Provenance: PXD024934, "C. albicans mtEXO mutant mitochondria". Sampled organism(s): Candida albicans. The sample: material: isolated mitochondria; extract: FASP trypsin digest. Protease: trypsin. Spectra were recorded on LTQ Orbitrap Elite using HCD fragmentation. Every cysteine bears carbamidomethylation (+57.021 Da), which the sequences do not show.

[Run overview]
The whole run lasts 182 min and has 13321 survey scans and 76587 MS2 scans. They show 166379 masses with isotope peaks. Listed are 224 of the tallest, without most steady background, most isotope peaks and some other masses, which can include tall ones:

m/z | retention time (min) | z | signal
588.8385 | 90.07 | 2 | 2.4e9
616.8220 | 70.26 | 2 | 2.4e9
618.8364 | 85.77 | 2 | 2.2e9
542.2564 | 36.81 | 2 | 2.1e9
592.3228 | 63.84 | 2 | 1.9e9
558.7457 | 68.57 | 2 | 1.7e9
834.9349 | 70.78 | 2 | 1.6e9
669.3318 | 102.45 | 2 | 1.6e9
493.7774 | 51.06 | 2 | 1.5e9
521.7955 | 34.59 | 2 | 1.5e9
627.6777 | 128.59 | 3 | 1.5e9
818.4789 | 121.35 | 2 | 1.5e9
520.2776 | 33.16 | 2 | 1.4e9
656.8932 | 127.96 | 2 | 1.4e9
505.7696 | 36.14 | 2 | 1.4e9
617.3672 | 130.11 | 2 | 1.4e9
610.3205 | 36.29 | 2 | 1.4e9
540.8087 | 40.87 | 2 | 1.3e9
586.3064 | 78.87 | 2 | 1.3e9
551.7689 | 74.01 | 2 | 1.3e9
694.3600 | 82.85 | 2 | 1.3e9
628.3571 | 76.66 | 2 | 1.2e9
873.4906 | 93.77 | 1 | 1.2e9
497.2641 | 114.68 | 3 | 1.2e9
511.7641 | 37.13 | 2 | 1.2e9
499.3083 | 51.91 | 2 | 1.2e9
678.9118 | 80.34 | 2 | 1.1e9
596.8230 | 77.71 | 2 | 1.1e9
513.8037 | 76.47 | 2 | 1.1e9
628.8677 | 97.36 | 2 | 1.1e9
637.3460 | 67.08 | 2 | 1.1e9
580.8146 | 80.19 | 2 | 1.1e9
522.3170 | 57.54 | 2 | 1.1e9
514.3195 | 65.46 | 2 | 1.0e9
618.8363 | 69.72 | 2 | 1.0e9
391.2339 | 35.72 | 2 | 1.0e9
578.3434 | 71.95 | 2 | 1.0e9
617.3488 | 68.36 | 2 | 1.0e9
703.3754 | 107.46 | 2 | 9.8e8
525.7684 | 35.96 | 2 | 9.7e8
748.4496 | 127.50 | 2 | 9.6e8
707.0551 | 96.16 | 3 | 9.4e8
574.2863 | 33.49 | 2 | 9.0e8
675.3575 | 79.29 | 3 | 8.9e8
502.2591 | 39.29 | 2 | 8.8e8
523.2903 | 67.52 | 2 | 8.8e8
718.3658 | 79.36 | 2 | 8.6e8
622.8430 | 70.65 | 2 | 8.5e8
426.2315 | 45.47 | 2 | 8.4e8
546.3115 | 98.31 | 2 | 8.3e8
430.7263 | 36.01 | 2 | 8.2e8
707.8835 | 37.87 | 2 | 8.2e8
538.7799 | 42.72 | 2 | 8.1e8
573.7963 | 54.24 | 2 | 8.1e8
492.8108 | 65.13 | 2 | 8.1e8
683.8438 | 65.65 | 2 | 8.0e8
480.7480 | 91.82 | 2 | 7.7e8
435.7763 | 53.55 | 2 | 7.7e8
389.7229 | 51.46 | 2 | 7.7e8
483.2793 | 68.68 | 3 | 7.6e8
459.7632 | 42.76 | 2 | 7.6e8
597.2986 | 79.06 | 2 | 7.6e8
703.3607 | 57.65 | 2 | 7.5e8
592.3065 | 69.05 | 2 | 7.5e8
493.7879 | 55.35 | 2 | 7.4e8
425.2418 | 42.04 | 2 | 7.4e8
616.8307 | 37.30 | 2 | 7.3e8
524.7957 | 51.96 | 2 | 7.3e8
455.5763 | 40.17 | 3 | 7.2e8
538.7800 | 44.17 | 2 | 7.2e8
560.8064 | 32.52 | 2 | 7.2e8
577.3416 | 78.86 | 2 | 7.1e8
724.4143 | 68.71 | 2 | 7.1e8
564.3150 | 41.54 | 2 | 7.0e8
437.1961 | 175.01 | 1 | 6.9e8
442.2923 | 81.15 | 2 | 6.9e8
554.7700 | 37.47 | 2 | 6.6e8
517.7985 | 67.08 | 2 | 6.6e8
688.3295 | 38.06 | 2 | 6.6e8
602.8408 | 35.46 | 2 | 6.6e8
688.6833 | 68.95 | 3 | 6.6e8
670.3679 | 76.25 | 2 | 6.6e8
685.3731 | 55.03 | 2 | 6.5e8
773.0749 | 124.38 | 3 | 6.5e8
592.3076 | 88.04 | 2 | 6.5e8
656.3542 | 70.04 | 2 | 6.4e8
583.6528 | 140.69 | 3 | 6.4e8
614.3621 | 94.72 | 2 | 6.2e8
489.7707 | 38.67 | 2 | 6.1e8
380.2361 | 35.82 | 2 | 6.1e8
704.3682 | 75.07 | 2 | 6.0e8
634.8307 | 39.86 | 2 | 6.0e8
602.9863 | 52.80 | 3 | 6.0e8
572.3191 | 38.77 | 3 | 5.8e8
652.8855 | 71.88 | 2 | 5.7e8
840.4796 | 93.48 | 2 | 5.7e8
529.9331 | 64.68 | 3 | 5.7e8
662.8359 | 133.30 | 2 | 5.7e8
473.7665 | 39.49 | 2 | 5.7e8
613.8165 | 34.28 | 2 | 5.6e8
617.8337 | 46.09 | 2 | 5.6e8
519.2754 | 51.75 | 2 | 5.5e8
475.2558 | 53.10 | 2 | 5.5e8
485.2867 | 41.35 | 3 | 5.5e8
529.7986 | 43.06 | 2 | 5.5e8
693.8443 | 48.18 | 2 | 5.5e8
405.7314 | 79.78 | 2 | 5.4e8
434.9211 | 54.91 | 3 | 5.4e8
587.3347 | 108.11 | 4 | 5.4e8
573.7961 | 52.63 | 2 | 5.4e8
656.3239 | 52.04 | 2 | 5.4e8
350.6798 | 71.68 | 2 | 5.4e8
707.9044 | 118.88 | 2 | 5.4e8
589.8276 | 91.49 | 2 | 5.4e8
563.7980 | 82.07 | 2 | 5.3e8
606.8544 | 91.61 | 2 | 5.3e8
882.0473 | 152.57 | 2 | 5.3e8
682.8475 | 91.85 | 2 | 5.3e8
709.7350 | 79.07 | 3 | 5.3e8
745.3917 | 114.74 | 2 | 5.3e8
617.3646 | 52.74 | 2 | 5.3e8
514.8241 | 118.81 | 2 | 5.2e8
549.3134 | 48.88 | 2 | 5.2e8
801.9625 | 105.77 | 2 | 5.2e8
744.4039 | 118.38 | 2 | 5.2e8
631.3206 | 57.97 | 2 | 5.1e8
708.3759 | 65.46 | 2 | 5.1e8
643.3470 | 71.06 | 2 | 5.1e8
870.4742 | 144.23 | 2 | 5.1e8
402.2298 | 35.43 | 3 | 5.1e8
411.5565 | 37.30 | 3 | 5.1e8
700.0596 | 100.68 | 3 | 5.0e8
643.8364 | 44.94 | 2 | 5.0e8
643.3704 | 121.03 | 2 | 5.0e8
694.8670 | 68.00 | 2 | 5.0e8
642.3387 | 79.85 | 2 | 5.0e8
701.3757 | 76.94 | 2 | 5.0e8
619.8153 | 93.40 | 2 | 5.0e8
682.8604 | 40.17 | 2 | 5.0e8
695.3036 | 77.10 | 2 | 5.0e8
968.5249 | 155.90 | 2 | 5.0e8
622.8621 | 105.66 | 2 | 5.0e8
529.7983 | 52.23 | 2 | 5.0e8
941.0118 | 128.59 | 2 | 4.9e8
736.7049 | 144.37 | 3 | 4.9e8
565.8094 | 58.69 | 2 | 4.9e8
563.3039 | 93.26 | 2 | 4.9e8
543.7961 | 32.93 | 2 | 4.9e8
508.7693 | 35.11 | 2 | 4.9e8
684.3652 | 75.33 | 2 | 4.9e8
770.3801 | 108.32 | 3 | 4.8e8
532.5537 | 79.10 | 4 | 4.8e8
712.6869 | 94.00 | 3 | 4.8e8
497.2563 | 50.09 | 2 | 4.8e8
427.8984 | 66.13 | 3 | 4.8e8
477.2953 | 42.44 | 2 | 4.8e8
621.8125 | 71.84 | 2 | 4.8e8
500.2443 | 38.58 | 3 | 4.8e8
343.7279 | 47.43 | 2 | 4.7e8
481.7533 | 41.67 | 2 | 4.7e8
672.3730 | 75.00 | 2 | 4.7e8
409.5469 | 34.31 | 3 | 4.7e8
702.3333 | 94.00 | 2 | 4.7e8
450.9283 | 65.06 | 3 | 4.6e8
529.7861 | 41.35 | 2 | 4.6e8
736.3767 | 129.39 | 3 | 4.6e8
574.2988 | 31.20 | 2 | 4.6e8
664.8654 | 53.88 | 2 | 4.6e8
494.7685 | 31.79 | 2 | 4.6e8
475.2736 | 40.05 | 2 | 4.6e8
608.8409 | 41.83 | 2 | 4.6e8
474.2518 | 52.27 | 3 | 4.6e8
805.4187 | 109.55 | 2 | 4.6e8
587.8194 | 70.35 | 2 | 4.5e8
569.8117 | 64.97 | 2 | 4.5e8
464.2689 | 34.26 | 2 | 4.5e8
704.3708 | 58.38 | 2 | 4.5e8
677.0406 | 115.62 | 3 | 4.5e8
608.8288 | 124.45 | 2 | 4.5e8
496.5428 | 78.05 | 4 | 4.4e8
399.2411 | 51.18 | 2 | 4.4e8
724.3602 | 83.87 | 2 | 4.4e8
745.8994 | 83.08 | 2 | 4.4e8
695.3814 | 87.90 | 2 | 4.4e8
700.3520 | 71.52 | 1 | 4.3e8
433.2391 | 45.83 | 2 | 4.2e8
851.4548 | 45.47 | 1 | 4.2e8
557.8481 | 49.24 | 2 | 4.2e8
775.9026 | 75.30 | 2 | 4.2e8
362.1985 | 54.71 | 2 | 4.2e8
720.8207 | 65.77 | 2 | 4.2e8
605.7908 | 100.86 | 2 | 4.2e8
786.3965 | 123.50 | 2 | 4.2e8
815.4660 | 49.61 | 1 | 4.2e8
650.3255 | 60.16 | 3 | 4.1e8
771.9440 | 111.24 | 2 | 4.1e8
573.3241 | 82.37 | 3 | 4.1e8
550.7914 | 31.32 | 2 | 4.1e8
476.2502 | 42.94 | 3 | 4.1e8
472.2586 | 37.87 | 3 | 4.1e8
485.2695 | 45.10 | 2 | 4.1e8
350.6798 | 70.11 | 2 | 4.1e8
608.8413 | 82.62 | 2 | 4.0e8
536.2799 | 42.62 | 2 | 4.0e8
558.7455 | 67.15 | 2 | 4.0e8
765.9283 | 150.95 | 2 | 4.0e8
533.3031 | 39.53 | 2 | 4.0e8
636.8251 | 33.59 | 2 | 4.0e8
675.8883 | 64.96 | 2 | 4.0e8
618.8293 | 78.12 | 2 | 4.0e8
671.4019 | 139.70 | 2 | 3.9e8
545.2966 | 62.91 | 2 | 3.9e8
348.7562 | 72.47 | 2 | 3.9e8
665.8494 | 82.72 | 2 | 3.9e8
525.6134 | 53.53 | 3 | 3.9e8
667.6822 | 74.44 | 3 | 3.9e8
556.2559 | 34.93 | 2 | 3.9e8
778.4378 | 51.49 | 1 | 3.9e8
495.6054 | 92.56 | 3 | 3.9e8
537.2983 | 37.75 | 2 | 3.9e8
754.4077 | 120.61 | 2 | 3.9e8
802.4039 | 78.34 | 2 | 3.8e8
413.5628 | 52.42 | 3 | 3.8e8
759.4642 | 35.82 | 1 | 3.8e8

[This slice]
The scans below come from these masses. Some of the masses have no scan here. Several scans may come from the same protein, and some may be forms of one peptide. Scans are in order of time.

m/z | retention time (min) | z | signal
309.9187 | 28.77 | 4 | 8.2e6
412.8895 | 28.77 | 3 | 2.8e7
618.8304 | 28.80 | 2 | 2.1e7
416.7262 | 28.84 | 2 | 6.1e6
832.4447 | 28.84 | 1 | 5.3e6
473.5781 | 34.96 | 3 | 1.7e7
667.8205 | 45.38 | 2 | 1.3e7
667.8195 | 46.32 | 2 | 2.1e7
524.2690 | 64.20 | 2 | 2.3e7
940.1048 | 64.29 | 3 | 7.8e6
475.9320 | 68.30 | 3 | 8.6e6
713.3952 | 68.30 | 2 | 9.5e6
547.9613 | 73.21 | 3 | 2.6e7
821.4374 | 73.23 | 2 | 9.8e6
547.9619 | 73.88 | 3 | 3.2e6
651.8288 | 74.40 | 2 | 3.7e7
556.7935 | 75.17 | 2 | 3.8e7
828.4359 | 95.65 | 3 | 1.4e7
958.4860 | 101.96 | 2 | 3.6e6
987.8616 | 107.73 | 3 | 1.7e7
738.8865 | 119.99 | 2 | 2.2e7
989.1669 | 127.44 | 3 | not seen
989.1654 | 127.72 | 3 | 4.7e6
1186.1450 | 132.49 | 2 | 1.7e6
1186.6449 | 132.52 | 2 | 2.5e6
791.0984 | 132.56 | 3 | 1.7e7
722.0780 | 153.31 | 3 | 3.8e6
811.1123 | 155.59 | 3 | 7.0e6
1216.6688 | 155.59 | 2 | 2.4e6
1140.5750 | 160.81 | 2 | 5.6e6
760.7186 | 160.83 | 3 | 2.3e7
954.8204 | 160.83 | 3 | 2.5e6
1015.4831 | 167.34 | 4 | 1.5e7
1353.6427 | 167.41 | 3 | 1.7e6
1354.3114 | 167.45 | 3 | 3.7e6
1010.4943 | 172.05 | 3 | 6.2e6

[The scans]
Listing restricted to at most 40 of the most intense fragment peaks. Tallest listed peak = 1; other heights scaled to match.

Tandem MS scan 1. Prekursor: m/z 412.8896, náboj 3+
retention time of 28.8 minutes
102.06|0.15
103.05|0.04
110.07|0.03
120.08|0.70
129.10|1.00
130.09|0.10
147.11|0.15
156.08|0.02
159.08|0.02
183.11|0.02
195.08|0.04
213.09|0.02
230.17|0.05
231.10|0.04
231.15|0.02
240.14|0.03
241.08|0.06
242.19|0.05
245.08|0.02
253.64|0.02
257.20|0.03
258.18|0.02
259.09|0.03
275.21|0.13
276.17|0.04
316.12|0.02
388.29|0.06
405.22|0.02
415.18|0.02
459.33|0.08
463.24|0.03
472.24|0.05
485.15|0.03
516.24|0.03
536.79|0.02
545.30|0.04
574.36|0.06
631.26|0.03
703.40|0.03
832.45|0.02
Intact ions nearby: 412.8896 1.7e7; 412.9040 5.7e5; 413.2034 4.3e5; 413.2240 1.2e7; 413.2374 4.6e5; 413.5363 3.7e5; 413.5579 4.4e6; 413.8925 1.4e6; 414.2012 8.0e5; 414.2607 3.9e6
Candidate: FKEEEDALKK (secure, 99%)
From: Septin (CDC12, A0A1D8PCY5)
Peak annotations:
E immonium 102.06
F immonium 120.08
y1-H2O+ 129.10
y1-NH3+ 130.09
y1+ 147.11
y4++ 230.17
internal EE-CO 231.10
internal EE-H2O 241.08
internal LK 242.19
internal ED 245.08
y2-H2O+ 257.20
y2-NH3+ 258.18
internal EE 259.09
y2+ 275.21
b2+ 276.17
internal EDA 316.12
y3+ 388.29
b3+ 405.22
y4+ 459.33
y8-H2O++ 472.24
b4-H2O+ 516.24
y9++ 545.30
y5+ 574.36
y6+ 703.40
y7+ 832.45

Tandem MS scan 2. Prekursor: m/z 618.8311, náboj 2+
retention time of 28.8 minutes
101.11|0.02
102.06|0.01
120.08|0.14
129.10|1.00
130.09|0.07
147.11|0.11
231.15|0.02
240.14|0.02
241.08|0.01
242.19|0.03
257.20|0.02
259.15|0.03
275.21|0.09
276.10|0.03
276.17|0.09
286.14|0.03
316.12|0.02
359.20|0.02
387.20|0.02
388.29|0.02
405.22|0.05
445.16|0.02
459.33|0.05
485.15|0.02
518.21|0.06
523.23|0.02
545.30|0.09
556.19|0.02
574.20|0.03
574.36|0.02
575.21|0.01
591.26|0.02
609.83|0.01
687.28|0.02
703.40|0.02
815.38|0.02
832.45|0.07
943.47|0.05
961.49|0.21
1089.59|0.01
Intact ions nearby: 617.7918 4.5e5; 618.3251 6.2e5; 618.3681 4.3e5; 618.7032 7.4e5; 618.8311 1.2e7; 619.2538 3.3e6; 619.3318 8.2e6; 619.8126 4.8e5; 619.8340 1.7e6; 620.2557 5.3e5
Same neutral mass as scan 1, at another charge and at about the same time. Recurring here: scan 1's y1+, y2+, y3+, y4+, y5+, y6+, y7+ and y9++.
Candidate: FKEEEDALKK (secure, 99%)
From: Septin (CDC12, A0A1D8PCY5)
Peak annotations:
K immonium 101.11
E immonium 102.06
F immonium 120.08
y1-H2O+ 129.10
y1-NH3+ 130.09
y1+ 147.11
internal LK 242.19
y2-H2O+ 257.20
b2-NH3+ 259.15
y2+ 275.21
b2+ 276.17
internal EDA 316.12
b3-H2O+ 387.20
y3+ 388.29
b3+ 405.22
internal EEDA 445.16
y4+ 459.33
y9++ 545.30
y5+ 574.36
y6+ 703.40
y7+ 832.45
y8-H2O+ 943.47
y8+ 961.49
y9+ 1089.59

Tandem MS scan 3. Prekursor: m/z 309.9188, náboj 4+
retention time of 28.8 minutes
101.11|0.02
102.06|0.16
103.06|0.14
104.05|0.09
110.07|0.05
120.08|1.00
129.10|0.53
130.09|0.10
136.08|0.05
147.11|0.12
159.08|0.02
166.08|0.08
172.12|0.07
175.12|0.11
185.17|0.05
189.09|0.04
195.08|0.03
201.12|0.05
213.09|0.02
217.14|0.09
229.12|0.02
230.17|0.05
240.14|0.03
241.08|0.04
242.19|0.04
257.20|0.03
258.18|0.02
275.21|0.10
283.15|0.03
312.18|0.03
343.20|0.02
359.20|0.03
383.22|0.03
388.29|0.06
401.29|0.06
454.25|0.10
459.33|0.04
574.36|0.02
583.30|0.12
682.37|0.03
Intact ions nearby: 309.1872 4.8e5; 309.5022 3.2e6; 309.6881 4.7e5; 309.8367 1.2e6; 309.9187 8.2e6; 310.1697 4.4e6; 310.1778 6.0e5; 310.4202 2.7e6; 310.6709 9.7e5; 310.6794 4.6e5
The same neutral mass as scan 1, in a different charge state and at about the same time. Shared peaks include that scan's y1+, y2+, y3+, y4+, y4++ and y5+.
Candidate: FKEEEDALKK (secure, 99%)
From: Septin (CDC12, A0A1D8PCY5)
Peak annotations:
K immonium 101.11
E immonium 102.06
F immonium 120.08
y1-H2O+ 129.10
y1-NH3+ 130.09
y1+ 147.11
y4++ 230.17
internal LK 242.19
y2-H2O+ 257.20
y2-NH3+ 258.18
y2+ 275.21
y6-H2O++ 343.20
y3+ 388.29
y4+ 459.33
y5+ 574.36

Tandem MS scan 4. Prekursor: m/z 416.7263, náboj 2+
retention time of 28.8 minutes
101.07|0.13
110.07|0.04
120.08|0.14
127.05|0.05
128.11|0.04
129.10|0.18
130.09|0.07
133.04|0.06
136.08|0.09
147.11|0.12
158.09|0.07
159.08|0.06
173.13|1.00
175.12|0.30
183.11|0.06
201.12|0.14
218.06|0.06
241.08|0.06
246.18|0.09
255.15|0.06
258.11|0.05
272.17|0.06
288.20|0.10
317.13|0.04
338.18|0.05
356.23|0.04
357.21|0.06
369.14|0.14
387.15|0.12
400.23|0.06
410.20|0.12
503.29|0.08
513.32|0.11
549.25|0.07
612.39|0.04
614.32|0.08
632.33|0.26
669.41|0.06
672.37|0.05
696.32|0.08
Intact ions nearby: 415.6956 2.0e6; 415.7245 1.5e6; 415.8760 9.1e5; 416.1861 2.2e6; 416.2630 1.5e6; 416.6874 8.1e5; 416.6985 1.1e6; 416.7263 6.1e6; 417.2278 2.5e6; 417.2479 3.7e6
Candidate: SLEEQVK (secure, 98%)
From: Septin (CDC12, A0A1D8PCY5)
Peak annotations:
Q immonium 101.07
y1-H2O+ 129.10
y1-NH3+ 130.09
y1+ 147.11
a2+ 173.13
b2-H2O+ 183.11
b2+ 201.12
y2+ 246.18
internal EQ 258.11
y3-H2O+ 356.23
y3-NH3+ 357.21
internal EEQ-H2O 369.14
internal EEQ 387.15
y4+ 503.29
y5-H2O+ 614.32
y5+ 632.33

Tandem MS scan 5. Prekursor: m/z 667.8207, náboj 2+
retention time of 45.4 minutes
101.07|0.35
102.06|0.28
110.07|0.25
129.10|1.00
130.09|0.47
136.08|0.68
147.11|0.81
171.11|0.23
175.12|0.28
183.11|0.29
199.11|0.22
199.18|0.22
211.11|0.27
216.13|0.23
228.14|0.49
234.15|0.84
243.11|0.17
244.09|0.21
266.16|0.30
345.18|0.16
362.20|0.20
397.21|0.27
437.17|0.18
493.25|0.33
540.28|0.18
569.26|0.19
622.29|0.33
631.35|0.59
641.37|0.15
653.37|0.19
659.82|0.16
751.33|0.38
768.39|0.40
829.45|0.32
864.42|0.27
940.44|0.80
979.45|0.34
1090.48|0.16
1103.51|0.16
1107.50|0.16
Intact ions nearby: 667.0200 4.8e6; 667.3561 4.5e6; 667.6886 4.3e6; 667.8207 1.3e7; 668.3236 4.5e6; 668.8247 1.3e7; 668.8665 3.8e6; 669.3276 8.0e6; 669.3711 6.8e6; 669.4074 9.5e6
Candidate: LNQDLEEMQSK (secure, 99%)
From: Septin (CDC12, A0A1D8PCY5)
Peak annotations:
Q immonium 101.07
E immonium 102.06
y1-H2O+ 129.10
y1-NH3+ 130.09
y1+ 147.11
b2-NH3+ 211.11
y2-H2O+ 216.13
b2+ 228.14
y2+ 234.15
internal NQ 243.11
internal QD 244.09
y3-NH3+ 345.18
y3+ 362.20
y4+ 493.25
y5+ 622.29
y6+ 751.33
y7+ 864.42
y8+ 979.45
y9-NH3+ 1090.48
y9+ 1107.50

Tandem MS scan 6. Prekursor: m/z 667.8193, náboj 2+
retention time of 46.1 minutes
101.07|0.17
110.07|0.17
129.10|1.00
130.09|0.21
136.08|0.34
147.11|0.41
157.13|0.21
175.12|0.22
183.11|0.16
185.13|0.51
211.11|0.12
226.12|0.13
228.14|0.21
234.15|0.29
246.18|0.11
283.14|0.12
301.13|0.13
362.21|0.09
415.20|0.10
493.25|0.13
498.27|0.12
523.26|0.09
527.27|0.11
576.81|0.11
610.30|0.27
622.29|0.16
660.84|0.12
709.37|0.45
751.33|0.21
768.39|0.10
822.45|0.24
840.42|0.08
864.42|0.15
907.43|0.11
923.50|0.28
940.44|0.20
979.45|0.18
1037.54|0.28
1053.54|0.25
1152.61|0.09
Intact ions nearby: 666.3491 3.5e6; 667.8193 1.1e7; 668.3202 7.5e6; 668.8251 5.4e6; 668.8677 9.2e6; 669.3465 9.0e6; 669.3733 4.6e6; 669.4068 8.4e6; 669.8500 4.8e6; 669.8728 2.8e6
Same precursor as scan 5. Shared peaks include scan 5's y1+, y2+, y3+, y4+, y5+, y6+, y7+ and y8+.
Candidate: LNQDLEEMQSK (secure, 99%)
From: Septin (CDC12, A0A1D8PCY5)
Peak annotations:
Q immonium 101.07
y1-H2O+ 129.10
y1-NH3+ 130.09
y1+ 147.11
b2-NH3+ 211.11
b2+ 228.14
y2+ 234.15
y3+ 362.21
y4+ 493.25
y5+ 622.29
y6+ 751.33
y7+ 864.42
y8+ 979.45

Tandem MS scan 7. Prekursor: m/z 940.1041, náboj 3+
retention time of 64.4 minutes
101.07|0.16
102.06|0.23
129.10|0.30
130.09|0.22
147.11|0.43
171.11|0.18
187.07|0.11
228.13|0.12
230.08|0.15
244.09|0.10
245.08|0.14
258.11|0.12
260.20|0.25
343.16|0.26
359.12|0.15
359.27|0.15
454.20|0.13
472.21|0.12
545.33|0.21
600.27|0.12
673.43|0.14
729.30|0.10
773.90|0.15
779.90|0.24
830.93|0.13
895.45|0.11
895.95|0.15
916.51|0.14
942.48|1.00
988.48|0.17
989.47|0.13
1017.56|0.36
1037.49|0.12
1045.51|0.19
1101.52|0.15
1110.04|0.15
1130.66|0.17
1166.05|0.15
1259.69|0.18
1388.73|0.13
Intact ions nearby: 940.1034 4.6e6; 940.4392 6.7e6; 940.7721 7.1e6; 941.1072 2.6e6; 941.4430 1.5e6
Candidate: LGGDEQENGEENGTEELTNEKGEVIK (secure, 99%)
From: Septin (CDC12, A0A1D8PCY5)
Peak annotations:
Q immonium 101.07
E immonium 102.06
y1-H2O+ 129.10
y1-NH3+ 130.09
y1+ 147.11
b2+ 171.11
internal GE 187.07
b3+ 228.13
internal GGD 230.08
internal EN 244.09
internal DE 245.08
internal EQ 258.11
y2+ 260.20
b4+ 343.16
internal GGDE 359.12
y3+ 359.27
b5-H2O+ 454.20
b5+ 472.21
y5+ 545.33
b6+ 600.27
y6+ 673.43
b7+ 729.30
y14++ 773.90
y15++ 830.93
y16++ 895.45
y16++ 13C 895.95
y8+ 916.51
y18++ 988.48
y9+ 1017.56
y19++ 1045.51
y20-NH3++ 1101.52
y20++ 1110.04
y10+ 1130.66
y11+ 1259.69
y12+ 1388.73

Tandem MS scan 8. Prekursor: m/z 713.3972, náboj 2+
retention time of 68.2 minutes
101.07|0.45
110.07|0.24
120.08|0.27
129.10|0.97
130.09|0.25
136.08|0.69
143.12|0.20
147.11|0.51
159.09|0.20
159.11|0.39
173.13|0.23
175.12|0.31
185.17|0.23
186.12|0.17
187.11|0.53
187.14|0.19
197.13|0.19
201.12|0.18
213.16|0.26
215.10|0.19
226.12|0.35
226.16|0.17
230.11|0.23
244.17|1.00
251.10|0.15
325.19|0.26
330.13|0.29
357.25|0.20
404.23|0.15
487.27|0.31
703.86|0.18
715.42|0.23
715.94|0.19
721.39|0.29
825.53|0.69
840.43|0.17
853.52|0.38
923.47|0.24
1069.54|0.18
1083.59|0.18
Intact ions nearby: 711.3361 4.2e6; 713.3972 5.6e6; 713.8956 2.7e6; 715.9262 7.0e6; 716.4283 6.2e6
Candidate: ITQFVEDHVIPK (probable, 90%)
From: Translation initiation factor eIF2 assembly protein (CDC123, Q5AFX2)
Peak annotations:
Q immonium 101.07
H immonium 110.07
F immonium 120.08
y1-H2O+ 129.10
y1-NH3+ 130.09
y1+ 147.11
a2+ 187.14
b2-H2O+ 197.13
y2-H2O+ 226.16
y2+ 244.17
b3-H2O+ 325.19
y3+ 357.25
b9+ 1069.54
y9+ 1083.59

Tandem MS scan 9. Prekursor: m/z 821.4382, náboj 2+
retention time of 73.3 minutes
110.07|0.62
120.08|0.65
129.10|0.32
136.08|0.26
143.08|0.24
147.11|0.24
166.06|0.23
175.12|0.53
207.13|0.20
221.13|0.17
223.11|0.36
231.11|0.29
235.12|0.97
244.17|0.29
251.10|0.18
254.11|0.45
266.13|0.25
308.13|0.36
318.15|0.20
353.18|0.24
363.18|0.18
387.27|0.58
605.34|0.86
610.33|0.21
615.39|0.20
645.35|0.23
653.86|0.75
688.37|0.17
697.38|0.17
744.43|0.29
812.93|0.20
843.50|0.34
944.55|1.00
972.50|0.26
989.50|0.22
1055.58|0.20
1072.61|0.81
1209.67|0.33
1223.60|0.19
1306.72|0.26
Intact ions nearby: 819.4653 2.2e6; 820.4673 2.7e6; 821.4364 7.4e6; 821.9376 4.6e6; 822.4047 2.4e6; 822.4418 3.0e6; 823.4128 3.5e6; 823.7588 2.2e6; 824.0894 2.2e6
Candidate: FTSPHQTVEIDIVR (secure, 99%)
From: Septin (CDC12, A0A1D8PCY5)
Peak annotations:
H immonium 110.07
F immonium 120.08
y1+ 175.12
internal PH-CO 207.13
a2+ 221.13
b2-H2O+ 231.11
internal PH 235.12
internal HQ 266.13
b3-H2O+ 318.15
internal PHQ 363.18
y3+ 387.27
y10++ 605.34
y5+ 615.39
y11-NH3++ 645.35
y11++ 653.86
y12-H2O++ 688.37
y12++ 697.38
y6+ 744.43
y7+ 843.50
y8+ 944.55
y9-NH3+ 1055.58
y9+ 1072.61
y10+ 1209.67
y11+ 1306.72

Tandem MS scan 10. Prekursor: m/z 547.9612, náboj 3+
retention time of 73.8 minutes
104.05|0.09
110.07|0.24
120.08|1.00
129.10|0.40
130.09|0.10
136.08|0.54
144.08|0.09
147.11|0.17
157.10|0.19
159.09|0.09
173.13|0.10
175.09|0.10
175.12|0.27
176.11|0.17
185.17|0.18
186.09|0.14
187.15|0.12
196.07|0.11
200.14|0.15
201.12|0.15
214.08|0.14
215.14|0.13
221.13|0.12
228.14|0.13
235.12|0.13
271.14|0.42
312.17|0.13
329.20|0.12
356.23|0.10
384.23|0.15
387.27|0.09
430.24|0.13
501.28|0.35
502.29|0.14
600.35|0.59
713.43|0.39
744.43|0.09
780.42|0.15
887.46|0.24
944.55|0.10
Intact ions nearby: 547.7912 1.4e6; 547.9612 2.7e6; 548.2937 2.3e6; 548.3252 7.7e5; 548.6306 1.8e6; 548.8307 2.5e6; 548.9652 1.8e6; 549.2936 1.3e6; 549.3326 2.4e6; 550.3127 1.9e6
Same neutral mass as scan 9, in a different charge state. Shared peaks include scan 9's y1+, y3+, y6+ and y8+.
Candidate: FTSPHQTVEIDIVR (probable, 90%)
From: Septin (CDC12, A0A1D8PCY5)
Peak annotations:
H immonium 110.07
F immonium 120.08
y1+ 175.12
a2+ 221.13
y3+ 387.27
y6+ 744.43
y8+ 944.55
Likely also present: GVNLLVATPGR (2+), giving b2+ 157.10, b3+ 271.14, y3+ 329.20, b4+ 384.23, y4+ 430.24, y5+ 501.28, y6+ 600.35, y7+ 713.43

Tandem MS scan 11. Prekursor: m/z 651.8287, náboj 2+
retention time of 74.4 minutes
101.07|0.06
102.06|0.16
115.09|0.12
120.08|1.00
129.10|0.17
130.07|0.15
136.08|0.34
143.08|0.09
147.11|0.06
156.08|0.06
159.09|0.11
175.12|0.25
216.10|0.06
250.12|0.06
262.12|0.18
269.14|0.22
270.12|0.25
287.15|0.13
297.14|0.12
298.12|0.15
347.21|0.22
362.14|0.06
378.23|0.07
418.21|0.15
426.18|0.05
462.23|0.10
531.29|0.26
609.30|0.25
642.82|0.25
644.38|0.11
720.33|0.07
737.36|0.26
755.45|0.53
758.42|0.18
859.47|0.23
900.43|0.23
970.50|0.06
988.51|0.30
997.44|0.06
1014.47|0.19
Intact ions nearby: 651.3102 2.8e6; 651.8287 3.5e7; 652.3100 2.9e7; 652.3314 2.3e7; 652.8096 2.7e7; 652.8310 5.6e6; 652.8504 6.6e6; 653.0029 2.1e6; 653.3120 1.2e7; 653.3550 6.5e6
Candidate: QWETNIINER (secure, 99%)
From: Septin (CDC12, A0A1D8PCY5)
Peak annotations:
a1+ 101.07
E immonium 102.06
W immonium 159.09
y1+ 175.12
a2+ 287.15
b2-H2O+ 297.14
b2-NH3+ 298.12
y3+ 418.21
b3-H2O+ 426.18
y4+ 531.29
parent-H2O++ 642.82
y5+ 644.38
y6+ 758.42
y7+ 859.47
y8-H2O+ 970.50
y8+ 988.51
Likely also present: AAFNYQFDATR (2+), giving b2+ 143.08, y3+ 347.21, y4+ 462.23, y5+ 609.30, y6+ 737.36, y7+ 900.43, y8+ 1014.47

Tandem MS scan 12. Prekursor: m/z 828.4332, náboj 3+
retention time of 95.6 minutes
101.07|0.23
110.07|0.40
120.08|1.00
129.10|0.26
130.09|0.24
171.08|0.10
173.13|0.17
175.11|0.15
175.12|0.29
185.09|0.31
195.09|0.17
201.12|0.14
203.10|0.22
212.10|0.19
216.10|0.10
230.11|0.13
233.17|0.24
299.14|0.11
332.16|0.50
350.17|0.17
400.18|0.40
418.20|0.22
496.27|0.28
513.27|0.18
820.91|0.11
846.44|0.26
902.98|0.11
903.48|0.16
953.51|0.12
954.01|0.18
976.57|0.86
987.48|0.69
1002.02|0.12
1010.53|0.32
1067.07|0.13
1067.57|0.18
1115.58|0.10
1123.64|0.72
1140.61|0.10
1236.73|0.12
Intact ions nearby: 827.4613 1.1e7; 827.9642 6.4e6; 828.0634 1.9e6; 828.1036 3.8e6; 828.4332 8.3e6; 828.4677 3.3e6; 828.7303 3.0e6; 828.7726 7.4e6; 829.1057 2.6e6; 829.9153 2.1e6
Candidate: TTFINTLFQTSLKPHQEPSHR via the M+1 peak (probable, 95%)
From: Septin (CDC12, A0A1D8PCY5)
Peak annotations:
Q immonium 101.07
H immonium 110.07
F immonium 120.08
internal SL-CO 173.13
a2+ 175.11
y1+ 175.12
b2-H2O+ 185.09
internal SL 201.12
b2+ 203.10
internal QT-H2O 212.10
internal NT 216.10
internal QT 230.11
b3-H2O+ 332.16
b3+ 350.17
y4+ 496.27
y14++ 846.44
y15++ 902.98
y15++ 13C 903.48
y16++ 953.51
y16++ 13C 954.01
y8+ 987.48
y17-NH3++ 1002.02
y17++ 1010.53
y18++ 1067.07
y18++ 13C 1067.57
y9+ 1115.58
y19++ 1140.61

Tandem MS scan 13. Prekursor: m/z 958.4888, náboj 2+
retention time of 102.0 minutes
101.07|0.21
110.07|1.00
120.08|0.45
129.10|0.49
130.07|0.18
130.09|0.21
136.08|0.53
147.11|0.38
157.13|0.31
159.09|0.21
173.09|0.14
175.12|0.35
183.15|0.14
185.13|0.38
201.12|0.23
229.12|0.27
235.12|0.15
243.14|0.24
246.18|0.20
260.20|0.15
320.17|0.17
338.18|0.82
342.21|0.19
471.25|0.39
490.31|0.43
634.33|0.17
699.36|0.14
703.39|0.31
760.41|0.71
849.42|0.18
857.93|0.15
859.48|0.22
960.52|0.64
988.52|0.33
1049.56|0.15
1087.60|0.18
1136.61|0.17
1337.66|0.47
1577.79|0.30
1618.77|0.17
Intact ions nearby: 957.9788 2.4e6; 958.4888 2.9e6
Candidate: AIIGSEEEVEVGPGQFVR (probable, 90%)
From: Septin (CDC12, A0A1D8PCY5)
Peak annotations:
Q immonium 101.07
F immonium 120.08
a2+ 157.13
y1+ 175.12
b2+ 185.13
y6+ 703.39
y7+ 760.41
y16-NH3++ 857.93
y8+ 859.48
y9+ 988.52
y10+ 1087.60
y15+ 1618.77

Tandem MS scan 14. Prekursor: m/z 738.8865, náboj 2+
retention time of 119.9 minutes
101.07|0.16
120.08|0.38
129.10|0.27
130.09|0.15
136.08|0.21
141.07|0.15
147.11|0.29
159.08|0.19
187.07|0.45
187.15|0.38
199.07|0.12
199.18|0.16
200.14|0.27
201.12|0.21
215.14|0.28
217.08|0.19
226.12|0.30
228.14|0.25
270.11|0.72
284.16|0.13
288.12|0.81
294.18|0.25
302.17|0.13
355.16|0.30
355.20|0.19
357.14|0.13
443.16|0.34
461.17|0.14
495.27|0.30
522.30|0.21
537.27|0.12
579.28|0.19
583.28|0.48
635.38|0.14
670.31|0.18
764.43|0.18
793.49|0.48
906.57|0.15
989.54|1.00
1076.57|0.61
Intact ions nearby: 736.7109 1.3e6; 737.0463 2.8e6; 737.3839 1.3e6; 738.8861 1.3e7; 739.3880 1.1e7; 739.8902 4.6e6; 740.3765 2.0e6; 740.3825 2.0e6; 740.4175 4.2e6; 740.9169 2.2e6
Candidate: ADTLSPQELDIFK (secure, 99%)
From: Septin (CDC12, A0A1D8PCY5)
Peak annotations:
Q immonium 101.07
F immonium 120.08
y1-H2O+ 129.10
y1-NH3+ 130.09
y1+ 147.11
a2+ 159.08
b2+ 187.07
internal TL-CO 187.15
internal DT-H2O 199.07
internal LS 201.12
internal TL 215.14
internal DT 217.08
internal PQ 226.12
b3-H2O+ 270.11
internal TLS-H2O 284.16
b3+ 288.12
y2+ 294.18
internal TLS 302.17
internal PQE 355.16
y8++ 495.27
y4+ 522.30
internal PQELD 583.28
y5+ 635.38
y6+ 764.43
y8+ 989.54
y9+ 1076.57

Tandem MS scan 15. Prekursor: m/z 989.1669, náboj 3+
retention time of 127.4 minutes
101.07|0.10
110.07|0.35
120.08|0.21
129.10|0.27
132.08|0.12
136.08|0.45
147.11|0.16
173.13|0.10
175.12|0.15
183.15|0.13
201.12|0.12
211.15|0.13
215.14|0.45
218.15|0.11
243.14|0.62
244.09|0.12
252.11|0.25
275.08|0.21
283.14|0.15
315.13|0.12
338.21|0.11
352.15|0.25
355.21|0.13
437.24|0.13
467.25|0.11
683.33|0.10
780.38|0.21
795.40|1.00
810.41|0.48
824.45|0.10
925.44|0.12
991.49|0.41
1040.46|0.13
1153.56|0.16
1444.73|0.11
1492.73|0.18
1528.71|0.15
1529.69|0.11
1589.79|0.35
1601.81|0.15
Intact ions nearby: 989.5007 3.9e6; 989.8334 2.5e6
Candidate: EIIEAQDISIYTPPLELDDPASAEHAK (probable, 90%)
From: Septin (CDC12, A0A1D8PCY5)
Peak annotations:
Q immonium 101.07
H immonium 110.07
y1-H2O+ 129.10
Y immonium 136.08
y1+ 147.11
internal PL-CO 183.15
y2-NH3+ 201.12
internal PL 211.15
a2+ 215.14
y2+ 218.15
b2+ 243.14
internal QD 244.09
internal AQD 315.13
b3-H2O+ 338.21
y3+ 355.21
internal PPLE 437.24
b4-H2O+ 467.25
internal PLELDD 683.33
y15++ 795.40
y8+ 810.41
y9+ 925.44
y10+ 1040.46
y11+ 1153.56
y14+ 1492.73
y15+ 1589.79

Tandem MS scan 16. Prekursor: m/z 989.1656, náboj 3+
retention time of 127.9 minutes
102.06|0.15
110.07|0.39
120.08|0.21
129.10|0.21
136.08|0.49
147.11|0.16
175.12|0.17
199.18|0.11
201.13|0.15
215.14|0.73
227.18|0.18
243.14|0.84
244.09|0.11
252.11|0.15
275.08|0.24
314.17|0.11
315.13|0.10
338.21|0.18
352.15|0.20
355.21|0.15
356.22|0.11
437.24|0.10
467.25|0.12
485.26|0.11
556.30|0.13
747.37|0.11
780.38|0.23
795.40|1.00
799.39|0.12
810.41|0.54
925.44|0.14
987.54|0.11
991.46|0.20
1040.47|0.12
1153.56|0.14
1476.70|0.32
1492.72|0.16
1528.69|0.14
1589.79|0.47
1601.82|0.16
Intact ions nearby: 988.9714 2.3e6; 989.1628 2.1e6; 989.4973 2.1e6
The same precursor as scan 15. Recurring here: scan 15's y3+, y8+, y9+, y10+, y11+, y14+, y15+ and y15++.
Candidate: EIIEAQDISIYTPPLELDDPASAEHAK (secure, 99%)
From: Septin (CDC12, A0A1D8PCY5)
Peak annotations:
a1+ 102.06
H immonium 110.07
y1-H2O+ 129.10
Y immonium 136.08
y1+ 147.11
internal II-CO 199.18
y2-NH3+ 201.13
a2+ 215.14
internal II 227.18
b2+ 243.14
internal QD 244.09
internal IEA 314.17
internal AQD 315.13
b3-H2O+ 338.21
y3+ 355.21
b3+ 356.22
internal PPLE 437.24
b4-H2O+ 467.25
b4+ 485.26
b5+ 556.30
y15++ 795.40
b7+ 799.39
y8+ 810.41
y9+ 925.44
y10+ 1040.47
y11+ 1153.56
y14+ 1492.72
y15+ 1589.79

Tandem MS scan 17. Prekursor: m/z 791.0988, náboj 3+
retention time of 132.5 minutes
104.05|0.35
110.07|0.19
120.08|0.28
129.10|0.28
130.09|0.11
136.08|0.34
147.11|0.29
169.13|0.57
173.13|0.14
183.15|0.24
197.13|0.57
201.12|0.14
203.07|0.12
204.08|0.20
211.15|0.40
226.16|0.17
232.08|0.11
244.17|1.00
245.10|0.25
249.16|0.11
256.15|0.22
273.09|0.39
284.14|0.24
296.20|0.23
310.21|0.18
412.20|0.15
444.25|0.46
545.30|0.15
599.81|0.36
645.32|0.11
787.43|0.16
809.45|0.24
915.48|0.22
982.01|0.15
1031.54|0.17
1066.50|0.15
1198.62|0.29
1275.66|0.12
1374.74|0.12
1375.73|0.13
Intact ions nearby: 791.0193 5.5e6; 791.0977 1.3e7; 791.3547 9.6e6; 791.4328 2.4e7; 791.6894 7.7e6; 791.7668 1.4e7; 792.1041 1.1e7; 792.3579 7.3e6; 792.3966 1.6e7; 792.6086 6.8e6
Candidate: IPVVTEDPFLQYRPFPEVPK (probable, 90%)
From: TLC domain-containing protein (CAALFM_C103490WA, Q5AI01)
Peak annotations:
F immonium 120.08
y1-H2O+ 129.10
y1-NH3+ 130.09
Y immonium 136.08
y1+ 147.11
a2+ 183.15
b2+ 211.15
y2-H2O+ 226.16
y2+ 244.17
internal PVV 296.20
b3+ 310.21
y13++ 809.45
y16++ 982.01
y17++ 1031.54

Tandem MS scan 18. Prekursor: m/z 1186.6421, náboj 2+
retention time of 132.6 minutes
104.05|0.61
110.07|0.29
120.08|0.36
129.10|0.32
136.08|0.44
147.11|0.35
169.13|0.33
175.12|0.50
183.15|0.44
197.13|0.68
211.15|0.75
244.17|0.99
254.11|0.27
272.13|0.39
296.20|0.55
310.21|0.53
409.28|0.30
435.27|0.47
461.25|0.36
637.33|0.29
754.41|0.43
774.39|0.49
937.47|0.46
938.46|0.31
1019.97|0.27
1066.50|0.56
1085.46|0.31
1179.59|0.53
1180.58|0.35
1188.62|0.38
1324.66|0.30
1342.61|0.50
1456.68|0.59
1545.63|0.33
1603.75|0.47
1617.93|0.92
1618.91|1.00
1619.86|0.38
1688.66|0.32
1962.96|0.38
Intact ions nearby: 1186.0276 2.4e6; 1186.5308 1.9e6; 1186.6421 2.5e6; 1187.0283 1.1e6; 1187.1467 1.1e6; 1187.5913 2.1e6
Candidate: IPVVTEDPFLQYRPFPEVPK via the M+1 peak (favoured, 80%)
From: TLC domain-containing protein (CAALFM_C103490WA, Q5AI01), if the peptide is right
Peak annotations:
F immonium 120.08
y1-H2O+ 129.10
Y immonium 136.08
y1+ 147.11
a2+ 183.15
b2+ 211.15
y2+ 244.17
internal PVV 296.20
b3+ 310.21
b4+ 409.28
b7+ 754.41

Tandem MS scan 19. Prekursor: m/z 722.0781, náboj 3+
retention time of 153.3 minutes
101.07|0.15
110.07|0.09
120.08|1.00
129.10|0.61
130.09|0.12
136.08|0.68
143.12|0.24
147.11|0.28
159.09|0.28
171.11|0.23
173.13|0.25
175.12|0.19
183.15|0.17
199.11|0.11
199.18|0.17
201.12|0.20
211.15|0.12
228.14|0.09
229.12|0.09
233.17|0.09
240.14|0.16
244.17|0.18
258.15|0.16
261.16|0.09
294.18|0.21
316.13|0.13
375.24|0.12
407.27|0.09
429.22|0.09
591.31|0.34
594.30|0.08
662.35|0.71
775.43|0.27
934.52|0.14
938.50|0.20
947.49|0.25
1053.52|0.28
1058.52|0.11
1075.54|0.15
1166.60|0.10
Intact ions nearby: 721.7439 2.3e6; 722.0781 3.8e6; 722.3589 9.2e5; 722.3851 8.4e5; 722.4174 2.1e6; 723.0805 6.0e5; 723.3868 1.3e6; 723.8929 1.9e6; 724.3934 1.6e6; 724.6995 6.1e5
Candidate: IIKPLPSTFLDYLASESIR via the M+1 peak (probable, 90%)
From: Translation initiation factor eIF2 assembly protein (CDC123, Q5AFX2)
Peak annotations:
F immonium 120.08
Y immonium 136.08
internal SI-CO 173.13
y1+ 175.12
internal PL-CO 183.15
a2+ 199.18
internal SI 201.12
internal PL 211.15
internal LD 229.12
internal FL-CO 233.17
internal FL 261.16
y3+ 375.24
y5+ 591.31
y6+ 662.35
y7+ 775.43
y8+ 938.50
y9+ 1053.52
y10+ 1166.60

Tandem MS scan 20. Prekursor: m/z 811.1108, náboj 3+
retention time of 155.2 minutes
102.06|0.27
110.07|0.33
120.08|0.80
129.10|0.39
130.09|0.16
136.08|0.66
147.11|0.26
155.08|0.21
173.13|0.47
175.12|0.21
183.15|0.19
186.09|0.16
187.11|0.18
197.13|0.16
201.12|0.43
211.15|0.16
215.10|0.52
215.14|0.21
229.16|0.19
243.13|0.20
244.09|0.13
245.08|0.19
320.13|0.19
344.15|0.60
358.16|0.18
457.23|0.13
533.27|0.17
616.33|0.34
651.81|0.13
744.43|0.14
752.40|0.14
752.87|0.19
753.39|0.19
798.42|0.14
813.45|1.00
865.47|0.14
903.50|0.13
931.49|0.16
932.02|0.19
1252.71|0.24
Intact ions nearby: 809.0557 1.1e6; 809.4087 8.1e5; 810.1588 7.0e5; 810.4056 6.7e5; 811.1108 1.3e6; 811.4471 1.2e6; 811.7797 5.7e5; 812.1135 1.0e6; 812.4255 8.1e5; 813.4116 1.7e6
Candidate: VDEILGPLNEVFFTIKPSEGVK (probable, 90%)
From: H/ACA ribonucleoprotein complex subunit (GAR1, A0A1D8PF56)
Peak annotations:
E immonium 102.06
F immonium 120.08
y1-H2O+ 129.10
y1-NH3+ 130.09
y1+ 147.11
a2+ 187.11
b2+ 215.10
y2-NH3+ 229.16
b3+ 344.15
internal DEI 358.16
b4+ 457.23
y6+ 616.33
y7+ 744.43
y11+ 1252.71

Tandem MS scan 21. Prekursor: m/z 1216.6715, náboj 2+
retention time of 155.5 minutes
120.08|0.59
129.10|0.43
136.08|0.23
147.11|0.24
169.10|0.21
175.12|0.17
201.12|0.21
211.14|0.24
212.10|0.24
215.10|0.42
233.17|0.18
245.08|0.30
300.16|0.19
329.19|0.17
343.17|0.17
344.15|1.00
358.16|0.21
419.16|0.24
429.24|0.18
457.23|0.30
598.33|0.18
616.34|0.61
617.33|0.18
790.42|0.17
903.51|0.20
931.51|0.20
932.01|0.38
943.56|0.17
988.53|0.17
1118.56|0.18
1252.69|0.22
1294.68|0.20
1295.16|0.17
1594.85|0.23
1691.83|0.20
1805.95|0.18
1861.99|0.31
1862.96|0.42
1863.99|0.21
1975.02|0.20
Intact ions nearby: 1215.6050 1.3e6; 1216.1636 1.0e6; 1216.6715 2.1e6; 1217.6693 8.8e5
Candidate: VDEILGPLNEVFFTIKPSEGVK via the M+1 peak (probable, 90%)
From: H/ACA ribonucleoprotein complex subunit (GAR1, A0A1D8PF56)
Peak annotations:
F immonium 120.08
y1-H2O+ 129.10
y1+ 147.11
internal PL 211.14
b2+ 215.10
internal DE 245.08
internal NEV 343.17
b3+ 344.15
internal DEI 358.16
a4+ 429.24
b4+ 457.23
y6-H2O+ 598.33
y6+ 616.34
y17++ 931.51
y17++ 13C 932.01
y11+ 1252.69
y14+ 1594.85
y17+ 1861.99

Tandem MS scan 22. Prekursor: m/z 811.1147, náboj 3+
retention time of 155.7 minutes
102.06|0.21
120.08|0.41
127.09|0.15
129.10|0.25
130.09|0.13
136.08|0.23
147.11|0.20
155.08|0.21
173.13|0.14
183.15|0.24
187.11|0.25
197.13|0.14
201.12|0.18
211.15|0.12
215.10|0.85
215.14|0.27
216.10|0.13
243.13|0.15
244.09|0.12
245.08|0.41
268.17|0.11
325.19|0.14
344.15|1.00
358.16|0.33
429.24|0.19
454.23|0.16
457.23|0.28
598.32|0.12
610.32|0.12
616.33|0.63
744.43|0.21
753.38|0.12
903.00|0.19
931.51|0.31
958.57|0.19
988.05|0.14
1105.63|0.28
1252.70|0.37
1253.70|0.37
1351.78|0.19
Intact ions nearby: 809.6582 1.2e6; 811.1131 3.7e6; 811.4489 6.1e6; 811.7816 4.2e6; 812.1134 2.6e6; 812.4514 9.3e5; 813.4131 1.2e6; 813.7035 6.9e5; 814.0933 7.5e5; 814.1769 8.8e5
The same precursor as scan 20. Shared peaks include that scan's b2+, b3+, b4+, y1+, y6+, y7+ and y11+.
Candidate: VDEILGPLNEVFFTIKPSEGVK (secure, 99%)
From: H/ACA ribonucleoprotein complex subunit (GAR1, A0A1D8PF56)
Peak annotations:
E immonium 102.06
F immonium 120.08
internal GP-CO 127.09
y1-H2O+ 129.10
y1-NH3+ 130.09
y1+ 147.11
internal GP 155.08
internal PL-CO 183.15
a2+ 187.11
internal TI-H2O 197.13
internal PL 211.15
b2+ 215.10
internal TI 215.14
internal NE-CO 216.10
internal EI 243.13
internal NE 244.09
internal DE 245.08
internal LGP 268.17
internal PLN 325.19
b3+ 344.15
internal DEI 358.16
a4+ 429.24
internal PLNE 454.23
b4+ 457.23
y6-H2O+ 598.32
y6+ 616.33
y7+ 744.43
y16++ 903.00
y17++ 931.51
y9+ 958.57
y18++ 988.05
y10+ 1105.63
y11+ 1252.70
y11+ 13C 1253.70
y12+ 1351.78

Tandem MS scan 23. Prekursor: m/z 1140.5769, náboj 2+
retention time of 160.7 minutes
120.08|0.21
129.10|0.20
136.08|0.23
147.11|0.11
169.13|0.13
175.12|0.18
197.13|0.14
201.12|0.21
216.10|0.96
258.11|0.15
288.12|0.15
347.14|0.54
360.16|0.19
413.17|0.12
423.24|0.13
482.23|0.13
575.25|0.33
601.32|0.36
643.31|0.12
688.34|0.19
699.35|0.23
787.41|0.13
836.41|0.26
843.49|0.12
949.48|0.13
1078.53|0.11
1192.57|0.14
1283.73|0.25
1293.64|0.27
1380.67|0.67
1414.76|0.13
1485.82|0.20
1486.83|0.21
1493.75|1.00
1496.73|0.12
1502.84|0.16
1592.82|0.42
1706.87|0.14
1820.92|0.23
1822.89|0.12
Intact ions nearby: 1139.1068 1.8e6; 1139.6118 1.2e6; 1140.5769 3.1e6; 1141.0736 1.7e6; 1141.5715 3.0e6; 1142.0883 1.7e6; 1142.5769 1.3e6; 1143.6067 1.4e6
Candidate: TNMLDLVLSTNELHFETFR (secure, 99%)
From: Septin (CDC12, A0A1D8PCY5)
Peak annotations:
F immonium 120.08
y1+ 175.12
internal LS 201.12
b2+ 216.10
b3+ 347.14
internal MLD 360.16
y3+ 423.24
b5+ 575.25
b6+ 688.34
y5+ 699.35
b7+ 787.41
y6+ 836.41
y7+ 949.48
y8+ 1078.53
y9+ 1192.57
y10+ 1293.64
y11+ 1380.67
y12+ 1493.75
y13+ 1592.82
y15+ 1820.92

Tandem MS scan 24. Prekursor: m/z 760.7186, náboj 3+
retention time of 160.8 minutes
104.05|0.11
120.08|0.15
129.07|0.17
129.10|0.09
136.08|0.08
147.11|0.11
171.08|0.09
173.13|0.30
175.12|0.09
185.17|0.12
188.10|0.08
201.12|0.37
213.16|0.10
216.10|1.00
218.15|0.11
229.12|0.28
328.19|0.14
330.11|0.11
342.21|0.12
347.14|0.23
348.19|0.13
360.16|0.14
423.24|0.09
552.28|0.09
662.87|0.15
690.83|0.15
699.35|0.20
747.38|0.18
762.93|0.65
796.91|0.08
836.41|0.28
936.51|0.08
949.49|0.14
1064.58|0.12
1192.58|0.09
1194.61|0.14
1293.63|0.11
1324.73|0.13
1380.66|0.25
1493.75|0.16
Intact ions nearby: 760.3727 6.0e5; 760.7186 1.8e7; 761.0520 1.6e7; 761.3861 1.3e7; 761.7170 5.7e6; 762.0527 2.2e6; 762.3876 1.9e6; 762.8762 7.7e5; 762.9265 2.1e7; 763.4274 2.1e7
The same neutral mass as scan 23, in a different charge state and at about the same time. Shared peaks include scan 23's y3+, y5+, y6+, y7+, y9+, y10+, y11+ and y12+.
Candidate: TNMLDLVLSTNELHFETFR (secure, 99%)
From: Septin (CDC12, A0A1D8PCY5)
Peak annotations:
M immonium 104.05
F immonium 120.08
internal LS-CO 173.13
y1+ 175.12
internal LV-CO 185.17
a2+ 188.10
internal LS 201.12
internal LV 213.16
b2+ 216.10
internal LD 229.12
internal DLV 328.19
b3-NH3+ 330.11
internal LDL 342.21
b3+ 347.14
internal MLD 360.16
y3+ 423.24
y4+ 552.28
y11++ 690.83
y5+ 699.35
y12++ 747.38
y13++ 796.91
y6+ 836.41
y7+ 949.49
y9+ 1192.58
y10+ 1293.63
y11+ 1380.66
y12+ 1493.75

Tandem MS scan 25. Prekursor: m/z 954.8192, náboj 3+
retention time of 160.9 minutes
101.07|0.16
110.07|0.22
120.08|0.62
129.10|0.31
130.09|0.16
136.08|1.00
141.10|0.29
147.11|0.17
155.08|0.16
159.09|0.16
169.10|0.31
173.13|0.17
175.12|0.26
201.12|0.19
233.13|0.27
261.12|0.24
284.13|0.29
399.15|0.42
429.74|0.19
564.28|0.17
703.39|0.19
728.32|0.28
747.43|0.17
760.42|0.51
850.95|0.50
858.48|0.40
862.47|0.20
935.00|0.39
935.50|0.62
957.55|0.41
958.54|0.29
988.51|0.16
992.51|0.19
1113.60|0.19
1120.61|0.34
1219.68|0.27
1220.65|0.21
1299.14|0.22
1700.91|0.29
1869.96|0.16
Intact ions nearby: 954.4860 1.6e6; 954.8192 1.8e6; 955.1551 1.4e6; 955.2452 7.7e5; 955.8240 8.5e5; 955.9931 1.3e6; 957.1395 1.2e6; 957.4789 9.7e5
Candidate: QLIESMPFAIIGSEEEVEVGPGQFVR via the M+1 peak (uncertain, 50%); else Q[Deamidated]LIESMPFAIIGSEEEVEVGPGQFVR (outside chance, 10%)
A deamidated peptide is hard to tell from a heavier isotope of the unmodified one.
From: Septin (CDC12, A0A1D8PCY5), if the peptide is right
Peak annotations for the first candidate:
a1+ 101.07
F immonium 120.08
y1+ 175.12
y6+ 703.39
y7+ 760.42
y9+ 988.51

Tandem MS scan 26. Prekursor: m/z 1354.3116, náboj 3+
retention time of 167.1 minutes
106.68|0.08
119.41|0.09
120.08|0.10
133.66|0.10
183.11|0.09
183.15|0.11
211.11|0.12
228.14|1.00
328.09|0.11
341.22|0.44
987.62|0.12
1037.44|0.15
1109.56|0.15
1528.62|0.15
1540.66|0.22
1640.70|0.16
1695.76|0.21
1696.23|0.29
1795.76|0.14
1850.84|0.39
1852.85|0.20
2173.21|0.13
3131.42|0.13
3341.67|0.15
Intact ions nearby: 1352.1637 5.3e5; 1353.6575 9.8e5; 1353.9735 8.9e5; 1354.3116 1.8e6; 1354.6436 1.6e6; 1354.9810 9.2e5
Candidate: LNIIDTPGFGNNVDNHDSWVPIIDFIDDQHESYMK via the M+2 peak (outside chance, 20%); else LNIIDTPGFGNNVDN[Deamidated]HDSWVPIIDFIDDQHESYMK via the M+1 peak (outside chance, 15%); else LNIIDTPGFGN[Deamidated]NVDNHDSWVPIIDFIDDQHESYMK via the M+1 peak (outside chance, 15%); else LNIIDTPGFGNN[Deamidated]VDNHDSWVPIIDFIDDQHESYMK via the M+1 peak (outside chance, 15%)
A deamidated peptide is hard to tell from a heavier isotope of the unmodified one.
From: Septin (CDC12, A0A1D8PCY5), if the peptide is right
Peak annotations for the first candidate:
F immonium 120.08
b2-NH3+ 211.11
b2+ 228.14
b3+ 341.22
y8+ 1037.44

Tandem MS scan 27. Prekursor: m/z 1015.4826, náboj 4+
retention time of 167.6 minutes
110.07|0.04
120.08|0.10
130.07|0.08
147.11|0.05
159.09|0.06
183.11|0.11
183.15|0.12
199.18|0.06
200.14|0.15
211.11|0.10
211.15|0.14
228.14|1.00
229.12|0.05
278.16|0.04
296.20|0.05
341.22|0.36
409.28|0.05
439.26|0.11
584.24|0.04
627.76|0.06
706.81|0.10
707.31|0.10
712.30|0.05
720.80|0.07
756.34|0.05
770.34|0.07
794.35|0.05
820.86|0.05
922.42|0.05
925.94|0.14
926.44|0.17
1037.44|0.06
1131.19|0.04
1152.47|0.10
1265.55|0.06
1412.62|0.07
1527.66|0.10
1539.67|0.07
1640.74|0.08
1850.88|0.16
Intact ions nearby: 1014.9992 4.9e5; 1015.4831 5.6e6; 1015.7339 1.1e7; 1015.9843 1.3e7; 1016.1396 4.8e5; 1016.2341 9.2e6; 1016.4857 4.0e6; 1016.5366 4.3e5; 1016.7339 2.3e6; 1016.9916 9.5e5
Candidate: LNIIDTPGFGNNVDNHDSWVPIIDFIDDQHESYMK (probable, 90%)
From: Septin (CDC12, A0A1D8PCY5)
Peak annotations:
H immonium 110.07
F immonium 120.08
y1+ 147.11
W immonium 159.09
internal PI-CO 183.15
a2+ 200.14
b2-NH3+ 211.11
internal PI 211.15
b2+ 228.14
internal ID 229.12
y2+ 278.16
b3+ 341.22
internal PIID 439.26
y11++ 706.81
y11++ 13C 707.31
y6+ 794.35
y13++ 820.86
y7+ 922.42
y15++ 925.94
y15++ 13C 926.44
y8+ 1037.44
y9+ 1152.47
y10+ 1265.55
y11+ 1412.62
y12+ 1527.66
y13+ 1640.74
y15+ 1850.88

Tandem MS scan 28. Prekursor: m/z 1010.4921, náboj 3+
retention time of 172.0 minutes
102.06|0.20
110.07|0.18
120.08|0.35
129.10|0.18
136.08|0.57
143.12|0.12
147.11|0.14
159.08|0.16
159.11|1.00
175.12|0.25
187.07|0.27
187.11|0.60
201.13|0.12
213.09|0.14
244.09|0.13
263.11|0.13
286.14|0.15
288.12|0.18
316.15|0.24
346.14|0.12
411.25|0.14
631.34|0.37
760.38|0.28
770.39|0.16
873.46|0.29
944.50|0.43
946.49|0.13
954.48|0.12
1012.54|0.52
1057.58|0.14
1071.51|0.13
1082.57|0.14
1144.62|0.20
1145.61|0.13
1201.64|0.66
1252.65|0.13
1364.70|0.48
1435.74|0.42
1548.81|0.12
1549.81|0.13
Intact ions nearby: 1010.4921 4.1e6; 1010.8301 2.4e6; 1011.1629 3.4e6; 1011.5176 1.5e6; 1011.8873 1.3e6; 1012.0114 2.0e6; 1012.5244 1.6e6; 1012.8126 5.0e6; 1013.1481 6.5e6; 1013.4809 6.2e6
Candidate: unassigned

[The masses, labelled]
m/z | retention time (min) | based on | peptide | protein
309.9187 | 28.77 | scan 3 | FKEEEDALKK | CDC12
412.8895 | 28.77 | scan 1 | FKEEEDALKK | CDC12
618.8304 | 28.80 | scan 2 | FKEEEDALKK | CDC12
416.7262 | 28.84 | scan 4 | SLEEQVK | CDC12
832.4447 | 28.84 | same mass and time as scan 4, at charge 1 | SLEEQVK | CDC12
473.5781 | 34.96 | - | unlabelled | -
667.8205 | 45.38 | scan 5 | LNQDLEEMQSK | CDC12
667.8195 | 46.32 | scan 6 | LNQDLEEMQSK | CDC12
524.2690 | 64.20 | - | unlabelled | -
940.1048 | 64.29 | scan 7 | LGGDEQENGEENGTEELTNEKGEVIK | CDC12
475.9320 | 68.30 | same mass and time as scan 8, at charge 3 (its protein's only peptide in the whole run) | ITQFVEDHVIPK | CDC123 (rests on one peptide)
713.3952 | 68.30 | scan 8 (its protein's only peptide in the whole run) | ITQFVEDHVIPK | CDC123 (rests on one peptide)
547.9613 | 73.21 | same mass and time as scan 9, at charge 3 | FTSPHQTVEIDIVR | CDC12
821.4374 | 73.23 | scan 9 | FTSPHQTVEIDIVR | CDC12
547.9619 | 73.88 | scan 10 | FTSPHQTVEIDIVR | CDC12
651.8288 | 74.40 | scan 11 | QWETNIINER | CDC12
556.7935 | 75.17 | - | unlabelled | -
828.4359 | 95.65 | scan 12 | TTFINTLFQTSLKPHQEPSHR via the M+1 peak | CDC12
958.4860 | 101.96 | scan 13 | AIIGSEEEVEVGPGQFVR | CDC12
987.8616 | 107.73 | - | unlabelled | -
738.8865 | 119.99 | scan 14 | ADTLSPQELDIFK | CDC12
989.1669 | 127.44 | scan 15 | EIIEAQDISIYTPPLELDDPASAEHAK | CDC12
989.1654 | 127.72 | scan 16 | EIIEAQDISIYTPPLELDDPASAEHAK | CDC12
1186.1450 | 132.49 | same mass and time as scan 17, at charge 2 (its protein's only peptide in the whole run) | IPVVTEDPFLQYRPFPEVPK | TLC domain-containing protein (Q5AI01) (rests on one peptide)
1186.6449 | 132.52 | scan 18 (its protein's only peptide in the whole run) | IPVVTEDPFLQYRPFPEVPK via the M+1 peak (uncertain) | TLC domain-containing protein (Q5AI01), if the peptide is right (rests on one peptide)
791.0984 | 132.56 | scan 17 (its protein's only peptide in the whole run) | IPVVTEDPFLQYRPFPEVPK | TLC domain-containing protein (Q5AI01) (rests on one peptide)
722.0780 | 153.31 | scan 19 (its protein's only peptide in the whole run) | IIKPLPSTFLDYLASESIR via the M+1 peak | CDC123 (rests on one peptide)
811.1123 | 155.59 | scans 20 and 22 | VDEILGPLNEVFFTIKPSEGVK | GAR1
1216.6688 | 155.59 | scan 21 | VDEILGPLNEVFFTIKPSEGVK via the M+1 peak | GAR1
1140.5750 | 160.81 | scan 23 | TNMLDLVLSTNELHFETFR | CDC12
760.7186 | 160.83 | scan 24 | TNMLDLVLSTNELHFETFR | CDC12
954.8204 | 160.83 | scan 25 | QLIESMPFAIIGSEEEVEVGPGQFVR via the M+1 peak (only a guess) | CDC12, if the peptide is right
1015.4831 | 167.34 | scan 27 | LNIIDTPGFGNNVDNHDSWVPIIDFIDDQHESYMK | CDC12
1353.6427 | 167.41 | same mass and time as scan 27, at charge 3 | LNIIDTPGFGNNVDNHDSWVPIIDFIDDQHESYMK | CDC12
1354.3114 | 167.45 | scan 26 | LNIIDTPGFGNNVDNHDSWVPIIDFIDDQHESYMK via the M+2 peak (only a guess) | CDC12, if the peptide is right
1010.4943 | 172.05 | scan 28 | unlabelled | -

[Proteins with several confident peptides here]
- Scans 1, 2, 3, 4, 5, 6, 7, 9, 10, 11, 12, 13, 14, 15, 16, 23, 24 and 27: 12 peptides of Septin (CDC12, A0A1D8PCY5). These scans cover residues 38-58, 62-75, 87-121, 174-186, 191-217, 226-243, 272-290, 294-319, 335-344, 359-368, 371-381 and 384-390 of its 397 residues. Scans 25 and 26 may belong here too.
- Scans 8 and 19: 2 peptides of Translation initiation factor eIF2 assembly protein (CDC123, Q5AFX2). These scans cover residues 40-58 and 232-243 of its 345 residues.